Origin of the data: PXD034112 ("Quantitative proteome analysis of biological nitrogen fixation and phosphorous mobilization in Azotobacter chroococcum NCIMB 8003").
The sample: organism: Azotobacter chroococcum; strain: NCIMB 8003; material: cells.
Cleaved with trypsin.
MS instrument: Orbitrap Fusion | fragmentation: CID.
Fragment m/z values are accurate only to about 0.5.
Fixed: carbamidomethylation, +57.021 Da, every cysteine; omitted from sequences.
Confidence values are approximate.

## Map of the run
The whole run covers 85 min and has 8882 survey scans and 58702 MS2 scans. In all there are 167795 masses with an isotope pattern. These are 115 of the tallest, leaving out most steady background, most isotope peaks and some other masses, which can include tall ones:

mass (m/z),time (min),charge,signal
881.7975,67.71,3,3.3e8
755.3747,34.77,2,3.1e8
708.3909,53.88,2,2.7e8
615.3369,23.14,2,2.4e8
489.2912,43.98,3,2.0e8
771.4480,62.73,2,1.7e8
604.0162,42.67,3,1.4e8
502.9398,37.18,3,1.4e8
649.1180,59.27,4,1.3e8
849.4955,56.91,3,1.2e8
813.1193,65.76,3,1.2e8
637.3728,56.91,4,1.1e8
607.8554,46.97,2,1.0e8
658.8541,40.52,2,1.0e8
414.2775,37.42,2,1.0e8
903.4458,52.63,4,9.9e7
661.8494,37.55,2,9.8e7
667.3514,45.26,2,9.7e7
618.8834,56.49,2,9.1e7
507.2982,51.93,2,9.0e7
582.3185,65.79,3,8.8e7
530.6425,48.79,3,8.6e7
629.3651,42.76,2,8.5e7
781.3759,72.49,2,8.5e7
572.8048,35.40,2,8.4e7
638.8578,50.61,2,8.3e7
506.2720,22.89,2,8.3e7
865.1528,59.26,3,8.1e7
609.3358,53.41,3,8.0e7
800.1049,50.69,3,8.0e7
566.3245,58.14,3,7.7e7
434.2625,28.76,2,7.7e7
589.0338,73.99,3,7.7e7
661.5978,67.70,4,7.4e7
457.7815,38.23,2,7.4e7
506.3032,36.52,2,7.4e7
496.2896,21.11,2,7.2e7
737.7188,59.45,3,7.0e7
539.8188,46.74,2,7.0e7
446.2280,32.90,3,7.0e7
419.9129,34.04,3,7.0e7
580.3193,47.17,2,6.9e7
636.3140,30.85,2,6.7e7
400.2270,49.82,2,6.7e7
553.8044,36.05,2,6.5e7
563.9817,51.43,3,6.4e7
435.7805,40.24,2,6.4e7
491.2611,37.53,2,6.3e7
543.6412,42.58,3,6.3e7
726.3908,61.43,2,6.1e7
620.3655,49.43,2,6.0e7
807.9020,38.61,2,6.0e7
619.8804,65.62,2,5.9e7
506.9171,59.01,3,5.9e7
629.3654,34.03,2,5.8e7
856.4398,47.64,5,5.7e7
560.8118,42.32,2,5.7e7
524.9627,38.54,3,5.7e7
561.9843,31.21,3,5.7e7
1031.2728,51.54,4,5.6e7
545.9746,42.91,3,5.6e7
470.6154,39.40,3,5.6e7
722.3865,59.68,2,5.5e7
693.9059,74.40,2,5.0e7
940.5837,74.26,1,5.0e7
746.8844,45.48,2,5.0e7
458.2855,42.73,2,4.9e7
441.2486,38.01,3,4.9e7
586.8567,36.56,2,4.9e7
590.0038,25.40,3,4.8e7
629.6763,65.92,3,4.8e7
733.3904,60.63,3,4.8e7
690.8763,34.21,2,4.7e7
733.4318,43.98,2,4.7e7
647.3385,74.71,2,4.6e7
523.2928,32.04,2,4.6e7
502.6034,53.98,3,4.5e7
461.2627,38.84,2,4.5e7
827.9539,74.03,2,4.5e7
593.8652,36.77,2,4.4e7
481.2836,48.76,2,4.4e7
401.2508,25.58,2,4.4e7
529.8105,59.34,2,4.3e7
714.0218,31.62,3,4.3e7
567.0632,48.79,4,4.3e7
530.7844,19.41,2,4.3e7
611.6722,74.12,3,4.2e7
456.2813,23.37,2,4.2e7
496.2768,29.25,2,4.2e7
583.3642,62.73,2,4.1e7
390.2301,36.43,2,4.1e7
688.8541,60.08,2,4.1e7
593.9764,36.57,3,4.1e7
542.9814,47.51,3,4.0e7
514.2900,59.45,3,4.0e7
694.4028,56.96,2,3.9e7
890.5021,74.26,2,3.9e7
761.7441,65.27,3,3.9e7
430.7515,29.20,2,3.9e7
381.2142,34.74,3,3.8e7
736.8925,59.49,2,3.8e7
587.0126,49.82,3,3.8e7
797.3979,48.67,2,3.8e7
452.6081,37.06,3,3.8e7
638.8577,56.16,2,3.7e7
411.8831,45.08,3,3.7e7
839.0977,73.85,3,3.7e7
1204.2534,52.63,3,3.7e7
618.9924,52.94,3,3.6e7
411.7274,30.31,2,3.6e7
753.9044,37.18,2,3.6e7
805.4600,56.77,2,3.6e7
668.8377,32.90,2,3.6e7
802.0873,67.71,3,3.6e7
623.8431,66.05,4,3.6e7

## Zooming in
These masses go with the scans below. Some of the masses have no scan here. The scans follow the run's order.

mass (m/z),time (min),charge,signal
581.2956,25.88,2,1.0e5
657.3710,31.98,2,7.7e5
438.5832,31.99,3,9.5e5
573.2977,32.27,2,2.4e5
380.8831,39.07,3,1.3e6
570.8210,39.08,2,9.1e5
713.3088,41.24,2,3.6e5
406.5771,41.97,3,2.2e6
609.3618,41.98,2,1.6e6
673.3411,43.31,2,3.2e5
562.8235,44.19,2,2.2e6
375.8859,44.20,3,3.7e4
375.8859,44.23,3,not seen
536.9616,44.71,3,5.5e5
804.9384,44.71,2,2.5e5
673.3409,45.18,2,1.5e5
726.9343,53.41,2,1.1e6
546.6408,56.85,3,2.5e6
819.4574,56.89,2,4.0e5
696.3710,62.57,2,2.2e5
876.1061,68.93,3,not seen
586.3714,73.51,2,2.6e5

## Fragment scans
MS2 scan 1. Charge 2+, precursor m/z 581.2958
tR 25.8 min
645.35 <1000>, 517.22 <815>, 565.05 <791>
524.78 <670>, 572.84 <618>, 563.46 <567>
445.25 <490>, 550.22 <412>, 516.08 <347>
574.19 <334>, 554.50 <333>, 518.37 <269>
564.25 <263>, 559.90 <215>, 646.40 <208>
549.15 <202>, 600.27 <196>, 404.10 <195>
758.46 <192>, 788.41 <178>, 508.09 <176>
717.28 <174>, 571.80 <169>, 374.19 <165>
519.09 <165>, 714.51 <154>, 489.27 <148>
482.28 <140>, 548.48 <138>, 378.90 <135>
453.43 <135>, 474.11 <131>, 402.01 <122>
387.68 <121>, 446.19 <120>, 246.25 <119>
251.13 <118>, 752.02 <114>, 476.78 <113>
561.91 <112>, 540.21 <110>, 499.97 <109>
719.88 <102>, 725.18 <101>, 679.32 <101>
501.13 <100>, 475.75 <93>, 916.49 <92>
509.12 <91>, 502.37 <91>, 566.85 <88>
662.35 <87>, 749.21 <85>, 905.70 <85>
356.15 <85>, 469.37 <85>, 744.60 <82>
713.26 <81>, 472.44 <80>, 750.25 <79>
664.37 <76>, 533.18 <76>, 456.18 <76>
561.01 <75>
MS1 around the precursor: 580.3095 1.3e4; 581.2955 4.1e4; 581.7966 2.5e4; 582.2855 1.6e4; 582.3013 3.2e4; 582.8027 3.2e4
Peak labels:
246.25 y2
356.15 y3-H2O
374.19 y3
404.10 b4
445.25 y4
446.19 y4 iso1
453.43 y8++
517.22 b5
518.37 b5 iso1
574.19 y5
645.35 y6
646.40 y6 iso1
717.28 b7
758.46 y7
788.41 b8
916.49 b9
Proposed sequence: GAQM(+15.99)IAEAQAR
Chance of being right: 0.99
Lower-ranked matches: none

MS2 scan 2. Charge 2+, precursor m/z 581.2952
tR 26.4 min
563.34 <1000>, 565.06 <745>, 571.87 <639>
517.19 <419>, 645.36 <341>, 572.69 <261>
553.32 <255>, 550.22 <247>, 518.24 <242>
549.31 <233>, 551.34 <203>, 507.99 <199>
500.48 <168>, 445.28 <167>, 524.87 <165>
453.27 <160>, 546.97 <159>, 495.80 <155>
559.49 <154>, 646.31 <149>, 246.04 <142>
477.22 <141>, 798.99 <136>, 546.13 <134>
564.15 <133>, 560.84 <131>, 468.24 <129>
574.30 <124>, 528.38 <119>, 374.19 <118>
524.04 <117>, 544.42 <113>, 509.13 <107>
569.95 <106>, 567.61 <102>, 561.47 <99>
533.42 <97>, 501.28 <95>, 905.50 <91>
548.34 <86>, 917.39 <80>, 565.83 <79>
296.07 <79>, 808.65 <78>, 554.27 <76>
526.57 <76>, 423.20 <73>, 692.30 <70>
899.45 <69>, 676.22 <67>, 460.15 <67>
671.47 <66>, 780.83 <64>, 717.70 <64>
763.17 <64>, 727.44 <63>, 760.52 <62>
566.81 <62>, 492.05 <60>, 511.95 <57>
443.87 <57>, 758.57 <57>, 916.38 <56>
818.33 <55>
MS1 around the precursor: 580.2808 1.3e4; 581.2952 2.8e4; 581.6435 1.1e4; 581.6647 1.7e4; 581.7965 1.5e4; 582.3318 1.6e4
Same precursor as scan 1. Shared peaks include scan 1's b9, y2, y3, y4, y5, y6, y7 and y8++.
Peak labels:
246.04 y2
374.19 y3
445.28 y4
453.27 y8++
517.19 b5
571.87 precursor-H2O++
574.30 y5
645.36 y6
646.31 y6 iso1
758.57 y7
899.45 b9-NH3
905.50 y8
916.38 b9
Proposed sequence: GAQM(+15.99)IAEAQAR
Chance of being right: 0.99
Lower-ranked matches: none

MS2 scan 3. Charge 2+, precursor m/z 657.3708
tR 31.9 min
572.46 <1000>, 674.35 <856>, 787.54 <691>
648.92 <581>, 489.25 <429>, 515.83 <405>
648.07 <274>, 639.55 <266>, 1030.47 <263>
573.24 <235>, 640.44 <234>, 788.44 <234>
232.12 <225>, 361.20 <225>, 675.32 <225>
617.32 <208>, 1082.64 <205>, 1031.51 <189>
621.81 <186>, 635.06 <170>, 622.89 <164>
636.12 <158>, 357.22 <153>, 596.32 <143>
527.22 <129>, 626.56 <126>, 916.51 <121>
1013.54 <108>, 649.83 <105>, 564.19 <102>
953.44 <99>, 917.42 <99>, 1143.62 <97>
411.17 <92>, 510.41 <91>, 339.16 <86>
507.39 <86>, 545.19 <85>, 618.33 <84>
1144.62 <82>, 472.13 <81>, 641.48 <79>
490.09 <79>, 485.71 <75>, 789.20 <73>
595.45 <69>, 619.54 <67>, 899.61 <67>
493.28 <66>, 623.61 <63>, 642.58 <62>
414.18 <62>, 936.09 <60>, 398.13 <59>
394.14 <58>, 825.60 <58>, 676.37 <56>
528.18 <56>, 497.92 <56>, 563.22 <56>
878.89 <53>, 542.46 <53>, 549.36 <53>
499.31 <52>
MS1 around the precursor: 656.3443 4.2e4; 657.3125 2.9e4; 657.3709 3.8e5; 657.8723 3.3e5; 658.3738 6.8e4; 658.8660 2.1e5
Peak labels:
232.12 y2
361.20 y3
394.14 y7++
398.13 b4
472.13 y4-NH3
489.25 y4
490.09 y4 iso1
499.31 a5
515.83 y9++
527.22 b5
528.18 b5 iso1
572.46 y10++
617.32 y5
618.33 y5 iso1
621.81 y11++
674.35 y6
675.32 y6 iso1
787.54 y7
788.44 y7 iso1
825.60 b8
916.51 y8
953.44 b9
1013.54 y9-NH3
1030.47 y9
1031.51 y9 iso1
1082.64 b10
1143.62 y10
1144.62 y10 iso1
Proposed sequence: AVLNELGKQEGR
Chance of being right: 0.99
Lower-ranked matches: none

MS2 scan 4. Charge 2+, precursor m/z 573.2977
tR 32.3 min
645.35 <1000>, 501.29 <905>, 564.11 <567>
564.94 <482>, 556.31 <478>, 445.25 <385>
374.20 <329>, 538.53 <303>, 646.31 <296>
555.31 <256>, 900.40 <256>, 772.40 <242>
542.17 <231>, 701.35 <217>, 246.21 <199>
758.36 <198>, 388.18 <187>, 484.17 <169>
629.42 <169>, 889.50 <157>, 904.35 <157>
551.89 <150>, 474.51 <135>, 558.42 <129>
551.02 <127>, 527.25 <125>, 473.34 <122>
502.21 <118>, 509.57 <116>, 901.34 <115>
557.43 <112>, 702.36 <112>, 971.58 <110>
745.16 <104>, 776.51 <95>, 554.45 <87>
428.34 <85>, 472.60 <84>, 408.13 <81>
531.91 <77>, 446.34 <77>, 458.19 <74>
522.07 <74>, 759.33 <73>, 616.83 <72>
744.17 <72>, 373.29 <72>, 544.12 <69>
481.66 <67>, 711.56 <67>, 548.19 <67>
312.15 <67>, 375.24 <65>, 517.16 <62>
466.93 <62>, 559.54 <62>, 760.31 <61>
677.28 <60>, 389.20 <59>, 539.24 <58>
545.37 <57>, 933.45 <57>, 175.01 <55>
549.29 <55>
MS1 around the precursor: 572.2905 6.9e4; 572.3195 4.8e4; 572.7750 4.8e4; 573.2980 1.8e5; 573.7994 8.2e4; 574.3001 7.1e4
Compared with scan 2, this peptide measures about 16.00 Da lighter. The peaks in common include scan 2's y2, y3, y4, y6 and y7. Shifted by that mass: that scan's b5 to 501.29, b9 to 900.40, y8 to 889.50.
Peak labels:
175.01 y1
246.21 y2
374.20 y3
375.24 y3 iso1
388.18 b4
389.20 b4 iso1
428.34 y4-NH3
445.25 y4
446.34 y4 iso1
484.17 b5-NH3
501.29 b5
502.21 b5 iso1
509.57 y9++
555.31 b6-NH3
564.11 precursor-H2O++
645.35 y6
646.31 y6 iso1
701.35 b7
702.36 b7 iso1
758.36 y7
759.33 y7 iso1
772.40 b8
889.50 y8
900.40 b9
901.34 b9 iso1
971.58 b10
Proposed sequence: GAQMIAEAQAR
Chance of being right: 0.99
Lower-ranked matches: none

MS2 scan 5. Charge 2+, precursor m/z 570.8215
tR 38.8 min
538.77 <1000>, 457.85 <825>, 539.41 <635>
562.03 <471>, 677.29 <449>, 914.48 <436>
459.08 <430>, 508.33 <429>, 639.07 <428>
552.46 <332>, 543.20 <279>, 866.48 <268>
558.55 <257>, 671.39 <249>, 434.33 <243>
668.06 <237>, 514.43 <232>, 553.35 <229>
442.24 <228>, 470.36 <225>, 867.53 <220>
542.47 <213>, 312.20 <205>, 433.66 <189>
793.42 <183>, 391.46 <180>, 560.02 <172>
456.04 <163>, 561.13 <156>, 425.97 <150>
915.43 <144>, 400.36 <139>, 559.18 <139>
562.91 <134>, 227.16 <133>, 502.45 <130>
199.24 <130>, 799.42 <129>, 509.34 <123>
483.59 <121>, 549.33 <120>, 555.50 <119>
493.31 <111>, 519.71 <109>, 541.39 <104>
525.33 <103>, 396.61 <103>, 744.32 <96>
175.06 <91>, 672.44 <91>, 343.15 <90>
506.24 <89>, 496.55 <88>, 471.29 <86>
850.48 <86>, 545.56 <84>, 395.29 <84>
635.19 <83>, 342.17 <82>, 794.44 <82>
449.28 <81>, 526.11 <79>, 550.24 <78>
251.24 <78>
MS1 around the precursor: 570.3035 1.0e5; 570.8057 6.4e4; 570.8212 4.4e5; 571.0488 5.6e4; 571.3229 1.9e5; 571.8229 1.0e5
Peak labels:
175.06 y1
199.24 a2
227.16 b2
312.20 y2
342.17 b3
400.36 y6++
442.24 y3-NH3 or a4
457.85 y7++
470.36 b4
471.29 b4 iso1
514.43 y8++
562.03 precursor-H2O++
671.39 y5
672.44 y5 iso1
799.42 y6
914.48 y7
915.43 y7 iso1
Proposed sequence: LIDQVLM(+15.99)HR
Chance of being right: 0.99
Lower-ranked matches: none

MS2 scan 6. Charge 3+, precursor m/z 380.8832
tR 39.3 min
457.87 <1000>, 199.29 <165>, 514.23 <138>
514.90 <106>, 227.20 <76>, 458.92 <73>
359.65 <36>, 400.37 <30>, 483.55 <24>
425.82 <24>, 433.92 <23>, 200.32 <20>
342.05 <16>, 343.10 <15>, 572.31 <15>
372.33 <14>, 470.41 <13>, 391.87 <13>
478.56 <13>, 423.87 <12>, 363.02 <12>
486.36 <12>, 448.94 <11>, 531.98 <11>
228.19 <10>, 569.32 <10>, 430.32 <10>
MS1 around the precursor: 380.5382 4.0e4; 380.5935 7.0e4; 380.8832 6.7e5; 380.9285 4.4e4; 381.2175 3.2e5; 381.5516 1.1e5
The same neutral mass as scan 5, at another charge and at about the same time. The peaks in common include that scan's b2, y6++, y7++ and y8++.
Peak labels:
199.29 a2
227.20 b2
400.37 y6++
457.87 y7++
514.23 y8++
Proposed sequence: LIDQVLM(+15.99)HR
Chance of being right: 0.99
Lower-ranked matches: none

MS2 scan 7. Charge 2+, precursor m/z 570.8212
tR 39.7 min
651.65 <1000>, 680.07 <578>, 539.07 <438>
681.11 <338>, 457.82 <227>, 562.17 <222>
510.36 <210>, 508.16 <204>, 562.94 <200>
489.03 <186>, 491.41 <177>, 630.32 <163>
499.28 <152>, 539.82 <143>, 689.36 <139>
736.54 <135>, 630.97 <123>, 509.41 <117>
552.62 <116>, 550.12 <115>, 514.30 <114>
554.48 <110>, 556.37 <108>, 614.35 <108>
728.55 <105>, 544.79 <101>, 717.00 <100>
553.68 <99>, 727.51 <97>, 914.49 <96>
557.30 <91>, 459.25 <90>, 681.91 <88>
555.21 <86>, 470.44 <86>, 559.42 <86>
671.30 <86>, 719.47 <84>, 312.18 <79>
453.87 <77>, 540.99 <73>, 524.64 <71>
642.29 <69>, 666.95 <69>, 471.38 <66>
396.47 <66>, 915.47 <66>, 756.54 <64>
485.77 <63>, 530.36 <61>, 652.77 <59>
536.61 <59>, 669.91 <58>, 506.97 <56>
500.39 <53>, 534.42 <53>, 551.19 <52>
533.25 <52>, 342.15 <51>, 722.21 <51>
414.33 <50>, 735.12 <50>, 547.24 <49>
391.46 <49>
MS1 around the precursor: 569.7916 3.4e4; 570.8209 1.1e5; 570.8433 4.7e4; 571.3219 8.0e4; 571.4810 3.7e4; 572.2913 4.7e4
The same precursor as scan 5. Recurring here: scan 5's b3, b4, y2, y5, y7, y7++ and y8++.
Peak labels:
312.18 y2
342.15 b3
457.82 y7++
459.25 y3
470.44 b4
514.30 y8++
671.30 y5
914.49 y7
915.47 y7 iso1
Proposed sequence: LIDQVLM(+15.99)HR
Chance of being right: 0.90
Lower-ranked matches: none

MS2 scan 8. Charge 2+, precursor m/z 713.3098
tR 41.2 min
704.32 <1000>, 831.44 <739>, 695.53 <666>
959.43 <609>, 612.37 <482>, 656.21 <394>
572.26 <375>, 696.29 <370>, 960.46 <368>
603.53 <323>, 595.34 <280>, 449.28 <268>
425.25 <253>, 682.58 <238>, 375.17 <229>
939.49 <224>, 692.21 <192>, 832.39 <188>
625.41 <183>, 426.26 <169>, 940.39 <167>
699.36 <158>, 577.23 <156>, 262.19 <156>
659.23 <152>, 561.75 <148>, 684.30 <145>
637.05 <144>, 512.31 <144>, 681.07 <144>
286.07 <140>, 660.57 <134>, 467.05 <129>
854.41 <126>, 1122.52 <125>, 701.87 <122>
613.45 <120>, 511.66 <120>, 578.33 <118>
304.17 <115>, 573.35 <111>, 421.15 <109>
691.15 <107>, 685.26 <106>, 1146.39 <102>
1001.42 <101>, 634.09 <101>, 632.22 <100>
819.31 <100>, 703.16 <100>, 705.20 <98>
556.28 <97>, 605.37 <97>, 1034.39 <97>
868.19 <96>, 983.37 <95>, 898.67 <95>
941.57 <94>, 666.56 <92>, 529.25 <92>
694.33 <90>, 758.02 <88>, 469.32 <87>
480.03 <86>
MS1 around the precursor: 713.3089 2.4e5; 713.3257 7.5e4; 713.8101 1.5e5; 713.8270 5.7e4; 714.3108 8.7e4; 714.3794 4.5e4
Peak labels:
262.19 y2
286.07 b3-H2O
304.17 b3
425.25 y3
449.28 b4-H2O
561.75 y9++
572.26 y4
573.35 y4 iso1
577.23 b5-H2O
595.34 b5
612.37 y10++
659.23 y5
692.21 b6-H2O
699.36 y6-NH3
704.32 precursor-H2O++
831.44 y7
832.39 y7 iso1
854.41 b8
959.43 y8
960.46 y8 iso1
983.37 b9-H2O
1001.42 b9
1122.52 y9
1146.39 b10-H2O
Proposed sequence: SDTYQDGSFYSR
Chance of being right: 0.99
Lower-ranked matches: none

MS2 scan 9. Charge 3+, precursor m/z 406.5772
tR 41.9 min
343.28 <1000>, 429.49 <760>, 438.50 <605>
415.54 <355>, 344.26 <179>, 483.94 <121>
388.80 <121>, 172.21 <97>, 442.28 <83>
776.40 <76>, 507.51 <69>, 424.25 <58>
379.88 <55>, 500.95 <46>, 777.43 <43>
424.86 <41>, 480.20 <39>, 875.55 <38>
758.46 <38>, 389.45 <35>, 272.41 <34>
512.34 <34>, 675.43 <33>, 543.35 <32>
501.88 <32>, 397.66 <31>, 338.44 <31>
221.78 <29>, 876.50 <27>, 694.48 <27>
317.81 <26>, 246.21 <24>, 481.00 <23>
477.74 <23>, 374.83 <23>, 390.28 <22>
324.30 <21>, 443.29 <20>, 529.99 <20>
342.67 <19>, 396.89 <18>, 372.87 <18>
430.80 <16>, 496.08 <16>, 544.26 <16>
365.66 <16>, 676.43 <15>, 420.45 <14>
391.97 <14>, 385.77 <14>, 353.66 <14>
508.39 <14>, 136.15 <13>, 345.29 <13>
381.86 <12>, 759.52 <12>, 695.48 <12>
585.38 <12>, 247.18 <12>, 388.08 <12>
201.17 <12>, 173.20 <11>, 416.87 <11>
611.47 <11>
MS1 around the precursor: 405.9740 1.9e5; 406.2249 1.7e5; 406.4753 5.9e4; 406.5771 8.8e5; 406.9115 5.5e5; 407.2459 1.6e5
Peak labels:
172.21 y3++
221.78 y4++
246.21 y2
272.41 y5++
338.44 b5++
343.28 y3
388.80 b6++
424.25 y4-H2O
429.49 b7-H2O++
438.50 b7++
442.28 y4
443.29 y4 iso1
512.34 b4
543.35 y5
675.43 b5
676.43 b5 iso1
758.46 b6-H2O
759.52 b6-H2O iso1
776.40 b6
777.43 b6 iso1
875.55 b7
876.50 b7 iso1
Proposed sequence: IRLEYTVPAR
Chance of being right: 0.99
Lower-ranked matches: none

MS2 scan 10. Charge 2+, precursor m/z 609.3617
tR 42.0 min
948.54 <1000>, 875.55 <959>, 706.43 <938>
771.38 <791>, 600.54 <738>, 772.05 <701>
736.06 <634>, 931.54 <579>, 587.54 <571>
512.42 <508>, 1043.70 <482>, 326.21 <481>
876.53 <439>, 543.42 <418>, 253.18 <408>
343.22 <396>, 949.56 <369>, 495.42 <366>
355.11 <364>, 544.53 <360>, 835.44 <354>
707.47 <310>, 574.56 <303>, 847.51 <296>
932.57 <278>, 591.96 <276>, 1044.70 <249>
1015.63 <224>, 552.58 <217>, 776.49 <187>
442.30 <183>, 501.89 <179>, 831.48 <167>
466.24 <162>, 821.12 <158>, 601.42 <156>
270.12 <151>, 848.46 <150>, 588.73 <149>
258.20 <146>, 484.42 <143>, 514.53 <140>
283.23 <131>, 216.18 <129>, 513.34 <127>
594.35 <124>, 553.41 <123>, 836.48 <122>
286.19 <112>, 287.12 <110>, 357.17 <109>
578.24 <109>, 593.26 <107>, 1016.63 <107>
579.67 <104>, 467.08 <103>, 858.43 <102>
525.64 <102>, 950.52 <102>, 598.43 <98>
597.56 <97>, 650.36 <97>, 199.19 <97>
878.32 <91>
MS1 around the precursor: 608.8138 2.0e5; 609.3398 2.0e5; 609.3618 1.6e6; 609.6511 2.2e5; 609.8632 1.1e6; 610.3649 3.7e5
The same neutral mass as scan 9, in a different charge state and at about the same time. Recurring here: that scan's b4, b6, b7, y3, y4 and y5.
Peak labels:
253.18 b2-NH3
270.12 b2
343.22 y3
442.30 y4
484.42 a4
495.42 b4-NH3
512.42 b4
513.34 b4 iso1
543.42 y5
600.54 precursor-H2O++
706.43 y6
707.47 y6 iso1
776.49 b6
835.44 y7
836.48 y7 iso1
847.51 a7
858.43 b7-NH3
875.55 b7
876.53 b7 iso1
948.54 y8
949.56 y8 iso1
1015.63 a9
1043.70 b9
1044.70 b9 iso1
Proposed sequence: IRLEYTVPAR
Chance of being right: 0.99
Lower-ranked matches: none

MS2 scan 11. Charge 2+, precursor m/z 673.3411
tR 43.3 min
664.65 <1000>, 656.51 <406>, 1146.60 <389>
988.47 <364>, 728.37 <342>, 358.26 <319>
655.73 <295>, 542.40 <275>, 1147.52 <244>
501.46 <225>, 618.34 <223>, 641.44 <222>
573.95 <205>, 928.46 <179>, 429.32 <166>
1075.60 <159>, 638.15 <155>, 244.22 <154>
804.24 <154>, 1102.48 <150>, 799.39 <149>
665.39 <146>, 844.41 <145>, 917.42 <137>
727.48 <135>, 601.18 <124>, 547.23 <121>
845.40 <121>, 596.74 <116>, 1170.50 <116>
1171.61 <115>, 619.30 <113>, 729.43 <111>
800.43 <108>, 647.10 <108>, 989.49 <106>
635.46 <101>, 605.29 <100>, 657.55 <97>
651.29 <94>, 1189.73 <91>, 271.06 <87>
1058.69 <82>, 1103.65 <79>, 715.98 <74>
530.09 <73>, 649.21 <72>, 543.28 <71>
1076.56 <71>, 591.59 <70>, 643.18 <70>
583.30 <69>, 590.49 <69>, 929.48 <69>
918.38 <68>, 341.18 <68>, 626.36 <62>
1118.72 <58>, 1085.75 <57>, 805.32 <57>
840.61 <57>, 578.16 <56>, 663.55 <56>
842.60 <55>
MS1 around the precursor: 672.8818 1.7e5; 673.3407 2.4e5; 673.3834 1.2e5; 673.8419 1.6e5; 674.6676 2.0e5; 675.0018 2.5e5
Peak labels:
244.22 y2
271.06 b3
341.18 y3-NH3
358.26 y3
429.32 y4
530.09 b5-NH3
542.40 y5
543.28 y5 iso1
547.23 b5
573.95 y10++
601.18 b6-NH3
618.34 b6
619.30 b6 iso1
664.65 precursor-H2O++
728.37 y6
729.43 y6 iso1
799.39 y7
804.24 b7
805.32 b7 iso1
917.42 b8
918.38 b8 iso1
928.46 y8
929.48 y8 iso1
988.47 b9
989.49 b9 iso1
1075.60 y9
1076.56 y9 iso1
1102.48 b10
1103.65 b10 iso1
1146.60 y10
1147.52 y10 iso1
Proposed sequence: AQAM(+15.99)EAWLANPK
Chance of being right: 0.99
Lower-ranked matches: none

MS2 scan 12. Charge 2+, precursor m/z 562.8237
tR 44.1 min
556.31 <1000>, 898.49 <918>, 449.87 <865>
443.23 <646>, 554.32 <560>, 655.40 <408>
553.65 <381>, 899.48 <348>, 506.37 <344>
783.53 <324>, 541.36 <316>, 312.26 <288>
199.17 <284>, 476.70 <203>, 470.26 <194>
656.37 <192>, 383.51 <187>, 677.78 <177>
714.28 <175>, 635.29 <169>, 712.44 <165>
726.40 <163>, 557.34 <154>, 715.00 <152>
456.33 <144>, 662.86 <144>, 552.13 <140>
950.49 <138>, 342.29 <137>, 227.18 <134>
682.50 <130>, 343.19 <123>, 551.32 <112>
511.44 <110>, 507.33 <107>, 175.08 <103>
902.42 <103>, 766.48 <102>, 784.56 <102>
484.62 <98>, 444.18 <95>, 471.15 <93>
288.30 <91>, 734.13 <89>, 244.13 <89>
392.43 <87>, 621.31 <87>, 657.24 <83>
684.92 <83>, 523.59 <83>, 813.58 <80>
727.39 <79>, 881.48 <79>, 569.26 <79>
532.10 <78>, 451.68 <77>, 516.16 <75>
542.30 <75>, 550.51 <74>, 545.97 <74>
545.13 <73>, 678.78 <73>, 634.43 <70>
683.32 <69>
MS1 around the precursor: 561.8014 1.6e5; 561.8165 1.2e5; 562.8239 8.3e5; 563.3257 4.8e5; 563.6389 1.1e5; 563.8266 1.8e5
Compared with scan 6, this peptide measures about 15.99 Da lighter. Recurring here: scan 6's b2. Shifted by that mass, divided by the ion's charge: that scan's y6++ to 392.43, y7++ to 449.87, y8++ to 506.37.
Peak labels:
175.08 y1
199.17 a2
227.18 b2
312.26 y2
342.29 b3
392.43 y6++
443.23 y3
444.18 y3 iso1
449.87 y7++
470.26 b4
506.37 y8++
551.32 b5-H2O
553.65 precursor-H2O++
556.31 y4
557.34 y4 iso1
569.26 b5
655.40 y5
656.37 y5 iso1
682.50 b6
683.32 b6 iso1
783.53 y6
784.56 y6 iso1
813.58 b7
881.48 y7-NH3
898.49 y7
899.48 y7 iso1
950.49 b8
Proposed sequence: LIDQVLMHR
Chance of being right: 0.99
Lower-ranked matches: none

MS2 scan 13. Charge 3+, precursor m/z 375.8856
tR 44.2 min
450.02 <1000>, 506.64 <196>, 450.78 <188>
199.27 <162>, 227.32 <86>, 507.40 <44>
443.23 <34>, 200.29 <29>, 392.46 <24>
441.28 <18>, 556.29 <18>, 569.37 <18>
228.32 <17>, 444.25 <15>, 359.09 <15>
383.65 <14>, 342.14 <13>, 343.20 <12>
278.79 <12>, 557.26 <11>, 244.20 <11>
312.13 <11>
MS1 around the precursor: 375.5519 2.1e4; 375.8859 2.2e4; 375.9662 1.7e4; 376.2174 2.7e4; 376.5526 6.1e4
Peak labels:
199.27 a2
392.46 y6++
443.23 y3
450.02 y7++
506.64 y8++
569.37 b5
Proposed sequence: LIDQVLMHR picked at isotope +1
Chance of being right: 0.99
Lower-ranked matches: none

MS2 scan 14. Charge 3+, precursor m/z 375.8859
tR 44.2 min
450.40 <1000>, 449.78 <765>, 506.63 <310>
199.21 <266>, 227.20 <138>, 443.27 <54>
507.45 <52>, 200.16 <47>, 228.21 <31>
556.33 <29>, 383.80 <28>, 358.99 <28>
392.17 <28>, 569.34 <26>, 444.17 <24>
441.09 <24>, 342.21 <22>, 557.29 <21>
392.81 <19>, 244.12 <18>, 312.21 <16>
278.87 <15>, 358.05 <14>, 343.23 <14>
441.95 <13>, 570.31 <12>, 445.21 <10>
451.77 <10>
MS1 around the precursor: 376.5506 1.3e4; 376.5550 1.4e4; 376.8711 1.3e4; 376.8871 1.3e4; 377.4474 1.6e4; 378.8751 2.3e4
Peak labels:
199.21 a2
227.20 b2
342.21 b3
392.17 y6++
443.27 y3
449.78 y7++
506.63 y8++
556.33 y4
569.34 b5
570.31 b5 iso1
Proposed sequence: LIDQVLMHR picked at isotope +1
Chance of being right: 0.99
Lower-ranked matches: none

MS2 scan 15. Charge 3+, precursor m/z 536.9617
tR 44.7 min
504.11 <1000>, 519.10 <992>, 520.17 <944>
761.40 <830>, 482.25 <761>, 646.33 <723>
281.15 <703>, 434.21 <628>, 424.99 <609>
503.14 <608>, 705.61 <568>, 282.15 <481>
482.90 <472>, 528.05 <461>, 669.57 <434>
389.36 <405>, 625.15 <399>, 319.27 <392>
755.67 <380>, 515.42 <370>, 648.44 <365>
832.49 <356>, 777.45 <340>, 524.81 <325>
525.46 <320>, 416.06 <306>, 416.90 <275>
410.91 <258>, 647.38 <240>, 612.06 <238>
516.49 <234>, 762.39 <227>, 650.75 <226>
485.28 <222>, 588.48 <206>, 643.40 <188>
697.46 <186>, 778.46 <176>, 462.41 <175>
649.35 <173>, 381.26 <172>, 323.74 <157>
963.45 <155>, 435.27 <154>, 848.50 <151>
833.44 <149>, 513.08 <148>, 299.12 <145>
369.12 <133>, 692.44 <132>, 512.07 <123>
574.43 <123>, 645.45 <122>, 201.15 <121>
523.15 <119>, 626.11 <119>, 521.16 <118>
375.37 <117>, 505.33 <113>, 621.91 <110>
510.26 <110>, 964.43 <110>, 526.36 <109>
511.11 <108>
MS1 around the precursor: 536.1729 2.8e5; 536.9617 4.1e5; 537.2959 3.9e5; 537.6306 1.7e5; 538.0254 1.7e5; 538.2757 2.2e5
Peak labels:
201.15 y2-NH3
319.27 y3
323.74 y6++
381.26 y7++
389.36 b7++
424.99 b8++
434.21 y4
435.27 y4 iso1
482.25 b9++
485.28 b5 or y13+++
504.11 y14+++
588.48 b11++
646.33 y6
647.38 y6 iso1
648.44 b6
649.35 b6 iso1
755.67 y14++
761.40 y7
762.39 y7 iso1
777.45 b7
778.46 b7 iso1
832.49 y8
833.44 y8 iso1
848.50 b8
963.45 b9
964.43 b9 iso1
Proposed sequence: VGKSLYEADLVDTAK
Chance of being right: 0.99
Lower-ranked matches: none

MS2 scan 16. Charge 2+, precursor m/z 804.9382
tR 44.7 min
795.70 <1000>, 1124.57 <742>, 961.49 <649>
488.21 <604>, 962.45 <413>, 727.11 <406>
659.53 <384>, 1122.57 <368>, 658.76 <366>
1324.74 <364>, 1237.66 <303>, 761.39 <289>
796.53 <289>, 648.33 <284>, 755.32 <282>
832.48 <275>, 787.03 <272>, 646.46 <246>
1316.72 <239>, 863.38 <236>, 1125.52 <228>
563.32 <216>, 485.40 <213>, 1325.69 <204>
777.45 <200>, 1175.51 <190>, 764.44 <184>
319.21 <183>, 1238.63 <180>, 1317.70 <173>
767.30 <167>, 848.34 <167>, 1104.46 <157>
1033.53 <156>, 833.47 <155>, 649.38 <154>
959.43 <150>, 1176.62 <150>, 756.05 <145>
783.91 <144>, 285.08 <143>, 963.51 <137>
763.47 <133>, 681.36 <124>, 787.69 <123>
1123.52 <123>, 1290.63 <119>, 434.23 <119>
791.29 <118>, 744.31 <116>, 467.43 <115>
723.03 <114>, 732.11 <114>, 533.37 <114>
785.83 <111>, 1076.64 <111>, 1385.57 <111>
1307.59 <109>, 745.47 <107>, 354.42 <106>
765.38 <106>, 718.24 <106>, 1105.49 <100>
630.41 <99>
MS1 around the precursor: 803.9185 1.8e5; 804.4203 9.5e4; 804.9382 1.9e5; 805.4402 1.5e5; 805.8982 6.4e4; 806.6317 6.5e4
The same neutral mass as scan 15, at another charge and at about the same time. Shared peaks include scan 15's b6, b7, b8, y3, y4, y6, y7 and y8.
Peak labels:
285.08 b3
319.21 y3
434.23 y4
485.40 b5
533.37 y5
630.41 b6-H2O
646.46 y6
648.33 b6
649.38 b6 iso1
727.11 y13++
761.39 y7
777.45 b7
795.70 precursor-H2O++
832.48 y8
833.47 y8 iso1
848.34 b8
961.49 y9
962.45 y9 iso1
1076.64 b10
1124.57 y10
1125.52 y10 iso1
1237.66 y11
1238.63 y11 iso1
1290.63 b12
1324.74 y12
1325.69 y12 iso1
Proposed sequence: VGKSLYEADLVDTAK
Chance of being right: 0.99
Lower-ranked matches: none

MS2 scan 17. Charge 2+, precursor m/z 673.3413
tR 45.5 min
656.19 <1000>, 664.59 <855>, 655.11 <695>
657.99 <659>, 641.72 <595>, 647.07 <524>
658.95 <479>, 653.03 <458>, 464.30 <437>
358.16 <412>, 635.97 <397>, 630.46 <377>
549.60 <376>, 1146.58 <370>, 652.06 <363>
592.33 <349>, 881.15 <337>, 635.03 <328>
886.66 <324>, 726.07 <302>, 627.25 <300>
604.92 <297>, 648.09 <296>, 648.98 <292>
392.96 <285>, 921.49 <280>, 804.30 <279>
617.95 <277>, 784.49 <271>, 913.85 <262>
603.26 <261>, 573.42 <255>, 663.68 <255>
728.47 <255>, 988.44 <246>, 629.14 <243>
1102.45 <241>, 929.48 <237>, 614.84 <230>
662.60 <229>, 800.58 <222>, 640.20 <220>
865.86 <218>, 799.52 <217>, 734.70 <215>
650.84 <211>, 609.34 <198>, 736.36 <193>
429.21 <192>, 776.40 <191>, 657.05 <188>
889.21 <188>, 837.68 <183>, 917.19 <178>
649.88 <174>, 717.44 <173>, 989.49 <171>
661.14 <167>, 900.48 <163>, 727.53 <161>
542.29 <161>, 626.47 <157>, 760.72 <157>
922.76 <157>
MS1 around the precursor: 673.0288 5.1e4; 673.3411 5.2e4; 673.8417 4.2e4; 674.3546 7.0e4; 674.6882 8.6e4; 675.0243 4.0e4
Same precursor as scan 11, but 2 min later. The peaks in common include scan 11's b9, b10, y3, y4, y5, y6, y7 and y10.
Peak labels:
358.16 y3
429.21 y4
542.29 y5
664.59 precursor-H2O++
728.47 y6
799.52 y7
804.30 b7
900.48 b8-NH3
988.44 b9
989.49 b9 iso1
1102.45 b10
1146.58 y10
Proposed sequence: AQAM(+15.99)EAWLANPK
Chance of being right: 0.99
Lower-ranked matches: none

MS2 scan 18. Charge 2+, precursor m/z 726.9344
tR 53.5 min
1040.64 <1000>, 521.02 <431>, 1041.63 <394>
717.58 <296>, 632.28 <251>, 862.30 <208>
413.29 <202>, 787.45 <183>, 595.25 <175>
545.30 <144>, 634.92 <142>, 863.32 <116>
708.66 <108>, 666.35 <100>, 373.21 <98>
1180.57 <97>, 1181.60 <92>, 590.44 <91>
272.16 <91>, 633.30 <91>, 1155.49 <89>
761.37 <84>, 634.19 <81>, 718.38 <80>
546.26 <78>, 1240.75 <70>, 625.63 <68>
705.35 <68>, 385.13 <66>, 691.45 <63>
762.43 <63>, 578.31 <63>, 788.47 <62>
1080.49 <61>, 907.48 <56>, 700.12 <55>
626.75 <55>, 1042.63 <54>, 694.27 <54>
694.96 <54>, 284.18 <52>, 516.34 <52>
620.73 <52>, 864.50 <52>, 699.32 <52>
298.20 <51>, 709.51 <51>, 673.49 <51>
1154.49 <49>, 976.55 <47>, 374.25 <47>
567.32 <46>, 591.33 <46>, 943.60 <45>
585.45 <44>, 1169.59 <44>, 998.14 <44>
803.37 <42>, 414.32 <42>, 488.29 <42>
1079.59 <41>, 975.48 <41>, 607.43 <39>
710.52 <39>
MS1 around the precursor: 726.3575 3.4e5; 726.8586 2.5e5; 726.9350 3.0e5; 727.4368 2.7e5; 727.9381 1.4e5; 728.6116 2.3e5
Peak labels:
284.18 b3
413.29 b4
414.32 b4 iso1
516.34 y6
521.02 y12++
567.32 b6
585.45 y13++
666.35 b7
705.35 b8-H2O
787.45 y9
788.47 y9 iso1
943.60 y11
1040.64 y12
1041.63 y12 iso1
1079.59 b12
1169.59 y13
1240.75 y14
Proposed sequence: LVAEPGVGTIAAGVAK
Chance of being right: 0.99
Lower-ranked matches: none

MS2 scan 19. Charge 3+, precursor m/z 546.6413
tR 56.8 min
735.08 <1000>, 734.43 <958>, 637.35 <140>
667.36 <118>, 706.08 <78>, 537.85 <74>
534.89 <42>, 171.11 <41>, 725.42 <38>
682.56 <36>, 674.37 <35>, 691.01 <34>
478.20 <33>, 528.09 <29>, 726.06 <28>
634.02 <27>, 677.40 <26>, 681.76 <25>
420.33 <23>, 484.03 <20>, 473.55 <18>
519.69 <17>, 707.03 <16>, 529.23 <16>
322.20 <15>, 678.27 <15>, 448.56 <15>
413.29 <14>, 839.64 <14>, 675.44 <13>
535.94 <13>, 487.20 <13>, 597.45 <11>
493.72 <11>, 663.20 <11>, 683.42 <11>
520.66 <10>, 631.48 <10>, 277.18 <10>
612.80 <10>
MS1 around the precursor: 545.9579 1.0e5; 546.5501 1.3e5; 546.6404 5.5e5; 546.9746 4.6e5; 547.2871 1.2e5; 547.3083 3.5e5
Peak labels:
171.11 b2
634.02 y12++
677.40 y13++
682.56 y6
683.42 y6 iso1
706.08 y14++
734.43 y15++
Proposed sequence: GLGGSDAALTLGELHVK
Chance of being right: 0.90
Lower-ranked matches: none

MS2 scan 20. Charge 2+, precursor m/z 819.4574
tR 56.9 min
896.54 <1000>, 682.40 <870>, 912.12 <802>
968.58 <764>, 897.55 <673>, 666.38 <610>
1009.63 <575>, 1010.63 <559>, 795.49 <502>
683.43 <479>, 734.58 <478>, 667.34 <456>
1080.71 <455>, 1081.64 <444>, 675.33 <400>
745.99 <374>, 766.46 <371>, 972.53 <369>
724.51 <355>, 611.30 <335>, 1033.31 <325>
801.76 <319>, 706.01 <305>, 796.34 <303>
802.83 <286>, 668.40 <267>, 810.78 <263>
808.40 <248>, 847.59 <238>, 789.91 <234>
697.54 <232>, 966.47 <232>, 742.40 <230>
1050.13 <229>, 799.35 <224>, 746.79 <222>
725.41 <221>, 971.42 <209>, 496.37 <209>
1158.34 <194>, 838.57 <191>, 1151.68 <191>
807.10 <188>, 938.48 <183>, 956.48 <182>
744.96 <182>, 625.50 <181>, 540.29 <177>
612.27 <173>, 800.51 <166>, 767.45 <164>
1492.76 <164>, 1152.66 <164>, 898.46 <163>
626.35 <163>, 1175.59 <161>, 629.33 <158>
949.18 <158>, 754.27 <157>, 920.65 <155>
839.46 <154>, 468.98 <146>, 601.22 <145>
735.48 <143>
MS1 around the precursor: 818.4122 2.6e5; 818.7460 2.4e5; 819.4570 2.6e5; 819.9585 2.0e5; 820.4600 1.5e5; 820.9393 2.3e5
Same neutral mass as scan 19, at another charge and at about the same time. The peaks in common include scan 19's y6, y14++ and y15++.
Peak labels:
496.37 y4
540.29 b7-H2O
611.30 b8-H2O
612.27 b8-H2O iso1
625.50 y5
629.33 b8
682.40 y6
683.43 y6 iso1
706.01 y14++
734.58 y15++
742.40 b9
795.49 y7
796.34 y7 iso1
896.54 y8
897.55 y8 iso1
938.48 b11-H2O
956.48 b11
1009.63 y9
1080.71 y10
1151.68 y11
1152.66 y11 iso1
Proposed sequence: GLGGSDAALTLGELHVK
Chance of being right: 0.99
Lower-ranked matches: none

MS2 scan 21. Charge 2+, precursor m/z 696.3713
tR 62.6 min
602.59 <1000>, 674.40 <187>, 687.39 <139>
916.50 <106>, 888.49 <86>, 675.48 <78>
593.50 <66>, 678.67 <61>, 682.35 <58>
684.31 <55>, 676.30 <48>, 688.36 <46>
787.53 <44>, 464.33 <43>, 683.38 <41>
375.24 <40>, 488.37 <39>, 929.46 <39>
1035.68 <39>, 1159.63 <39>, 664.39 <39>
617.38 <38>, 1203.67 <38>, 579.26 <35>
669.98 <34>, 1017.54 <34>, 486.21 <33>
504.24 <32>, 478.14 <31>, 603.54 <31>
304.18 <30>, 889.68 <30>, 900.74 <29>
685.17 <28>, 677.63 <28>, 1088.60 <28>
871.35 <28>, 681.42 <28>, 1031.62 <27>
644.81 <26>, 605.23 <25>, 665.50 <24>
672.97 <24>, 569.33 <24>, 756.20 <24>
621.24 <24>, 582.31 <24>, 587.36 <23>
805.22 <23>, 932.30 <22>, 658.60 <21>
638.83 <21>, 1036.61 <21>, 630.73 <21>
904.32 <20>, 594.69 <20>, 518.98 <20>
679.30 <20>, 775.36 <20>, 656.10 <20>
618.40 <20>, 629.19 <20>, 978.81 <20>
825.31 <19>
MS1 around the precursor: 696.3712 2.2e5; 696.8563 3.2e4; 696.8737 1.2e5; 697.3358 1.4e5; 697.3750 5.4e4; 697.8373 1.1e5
Peak labels:
304.18 y2
375.24 y3
486.21 b5-H2O
488.37 y4
504.24 b5
587.36 b6-H2O
602.59 y11++
617.38 y5
618.40 y5 iso1
674.40 y6
675.48 y6 iso1
687.39 precursor-H2O++
775.36 b8
787.53 y7
888.49 y8
889.68 y8 iso1
1035.68 y9
1036.61 y9 iso1
1203.67 y11
Proposed sequence: STPAFTLGELAER
Chance of being right: 0.99
Lower-ranked matches: none

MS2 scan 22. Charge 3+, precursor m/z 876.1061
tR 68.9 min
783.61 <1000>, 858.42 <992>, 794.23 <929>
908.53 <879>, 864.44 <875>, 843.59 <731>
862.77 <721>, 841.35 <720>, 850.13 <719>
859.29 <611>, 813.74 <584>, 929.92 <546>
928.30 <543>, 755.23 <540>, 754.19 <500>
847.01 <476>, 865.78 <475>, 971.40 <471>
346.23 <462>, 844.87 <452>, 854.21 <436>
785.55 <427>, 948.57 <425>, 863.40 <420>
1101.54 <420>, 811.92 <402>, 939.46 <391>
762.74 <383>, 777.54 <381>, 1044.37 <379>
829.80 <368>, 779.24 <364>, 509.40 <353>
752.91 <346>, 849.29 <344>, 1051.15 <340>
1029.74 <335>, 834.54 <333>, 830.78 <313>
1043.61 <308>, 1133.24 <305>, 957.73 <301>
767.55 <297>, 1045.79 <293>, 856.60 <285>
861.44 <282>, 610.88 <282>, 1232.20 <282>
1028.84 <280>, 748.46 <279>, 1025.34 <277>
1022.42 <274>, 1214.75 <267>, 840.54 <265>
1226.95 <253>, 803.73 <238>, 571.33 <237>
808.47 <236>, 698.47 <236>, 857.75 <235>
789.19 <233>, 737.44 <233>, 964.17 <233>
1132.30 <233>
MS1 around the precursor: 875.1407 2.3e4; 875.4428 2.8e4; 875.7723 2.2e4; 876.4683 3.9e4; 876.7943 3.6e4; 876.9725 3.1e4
Peak labels: nothing assigned
Proposed sequence: unassigned

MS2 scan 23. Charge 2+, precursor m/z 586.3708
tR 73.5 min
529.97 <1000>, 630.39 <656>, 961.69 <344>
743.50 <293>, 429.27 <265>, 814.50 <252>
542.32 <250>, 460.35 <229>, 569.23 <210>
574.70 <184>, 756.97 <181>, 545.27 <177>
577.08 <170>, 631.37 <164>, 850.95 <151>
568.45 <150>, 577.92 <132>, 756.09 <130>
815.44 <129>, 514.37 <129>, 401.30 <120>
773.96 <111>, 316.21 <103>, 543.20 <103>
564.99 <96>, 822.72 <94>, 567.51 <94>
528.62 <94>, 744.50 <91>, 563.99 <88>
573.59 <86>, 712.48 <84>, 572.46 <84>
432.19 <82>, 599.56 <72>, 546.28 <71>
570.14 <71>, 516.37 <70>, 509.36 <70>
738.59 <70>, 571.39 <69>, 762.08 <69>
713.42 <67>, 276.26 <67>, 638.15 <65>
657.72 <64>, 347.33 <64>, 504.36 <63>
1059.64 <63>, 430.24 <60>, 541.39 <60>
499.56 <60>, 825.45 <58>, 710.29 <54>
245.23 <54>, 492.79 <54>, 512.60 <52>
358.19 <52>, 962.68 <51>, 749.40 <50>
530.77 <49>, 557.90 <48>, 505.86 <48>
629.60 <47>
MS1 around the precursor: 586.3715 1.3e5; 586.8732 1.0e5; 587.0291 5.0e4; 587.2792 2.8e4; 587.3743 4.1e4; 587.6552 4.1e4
Peak labels:
276.26 y2
347.33 y3
358.19 b3
401.30 a4
429.27 b4
430.24 b4 iso1
460.35 y4
514.37 a5
529.97 y10++
542.32 b5
543.20 b5 iso1
571.39 a6
630.39 y6
631.37 y6 iso1
712.48 b7
743.50 y7
744.50 y7 iso1
814.50 y8
815.44 y8 iso1
825.45 b8
961.69 y9
962.68 y9 iso1
Proposed sequence: IPFALGIIATR
Chance of being right: 0.99
Lower-ranked matches: none

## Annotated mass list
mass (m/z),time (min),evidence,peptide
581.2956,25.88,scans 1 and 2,GAQM(+15.99)IAEAQAR
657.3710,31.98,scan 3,AVLNELGKQEGR
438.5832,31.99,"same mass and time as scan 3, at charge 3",AVLNELGKQEGR
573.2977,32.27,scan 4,GAQMIAEAQAR
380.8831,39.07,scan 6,LIDQVLM(+15.99)HR
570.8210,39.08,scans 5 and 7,LIDQVLM(+15.99)HR
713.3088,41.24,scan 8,SDTYQDGSFYSR
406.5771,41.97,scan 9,IRLEYTVPAR
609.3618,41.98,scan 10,IRLEYTVPAR
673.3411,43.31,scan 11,AQAM(+15.99)EAWLANPK
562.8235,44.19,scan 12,LIDQVLMHR
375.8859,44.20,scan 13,LIDQVLMHR picked at isotope +1
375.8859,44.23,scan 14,LIDQVLMHR picked at isotope +1
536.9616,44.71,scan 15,VGKSLYEADLVDTAK
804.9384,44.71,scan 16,VGKSLYEADLVDTAK
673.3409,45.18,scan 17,AQAM(+15.99)EAWLANPK
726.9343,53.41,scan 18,LVAEPGVGTIAAGVAK
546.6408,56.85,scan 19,GLGGSDAALTLGELHVK
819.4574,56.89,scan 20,GLGGSDAALTLGELHVK
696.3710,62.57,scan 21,STPAFTLGELAER
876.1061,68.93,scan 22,unknown
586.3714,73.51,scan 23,IPFALGIIATR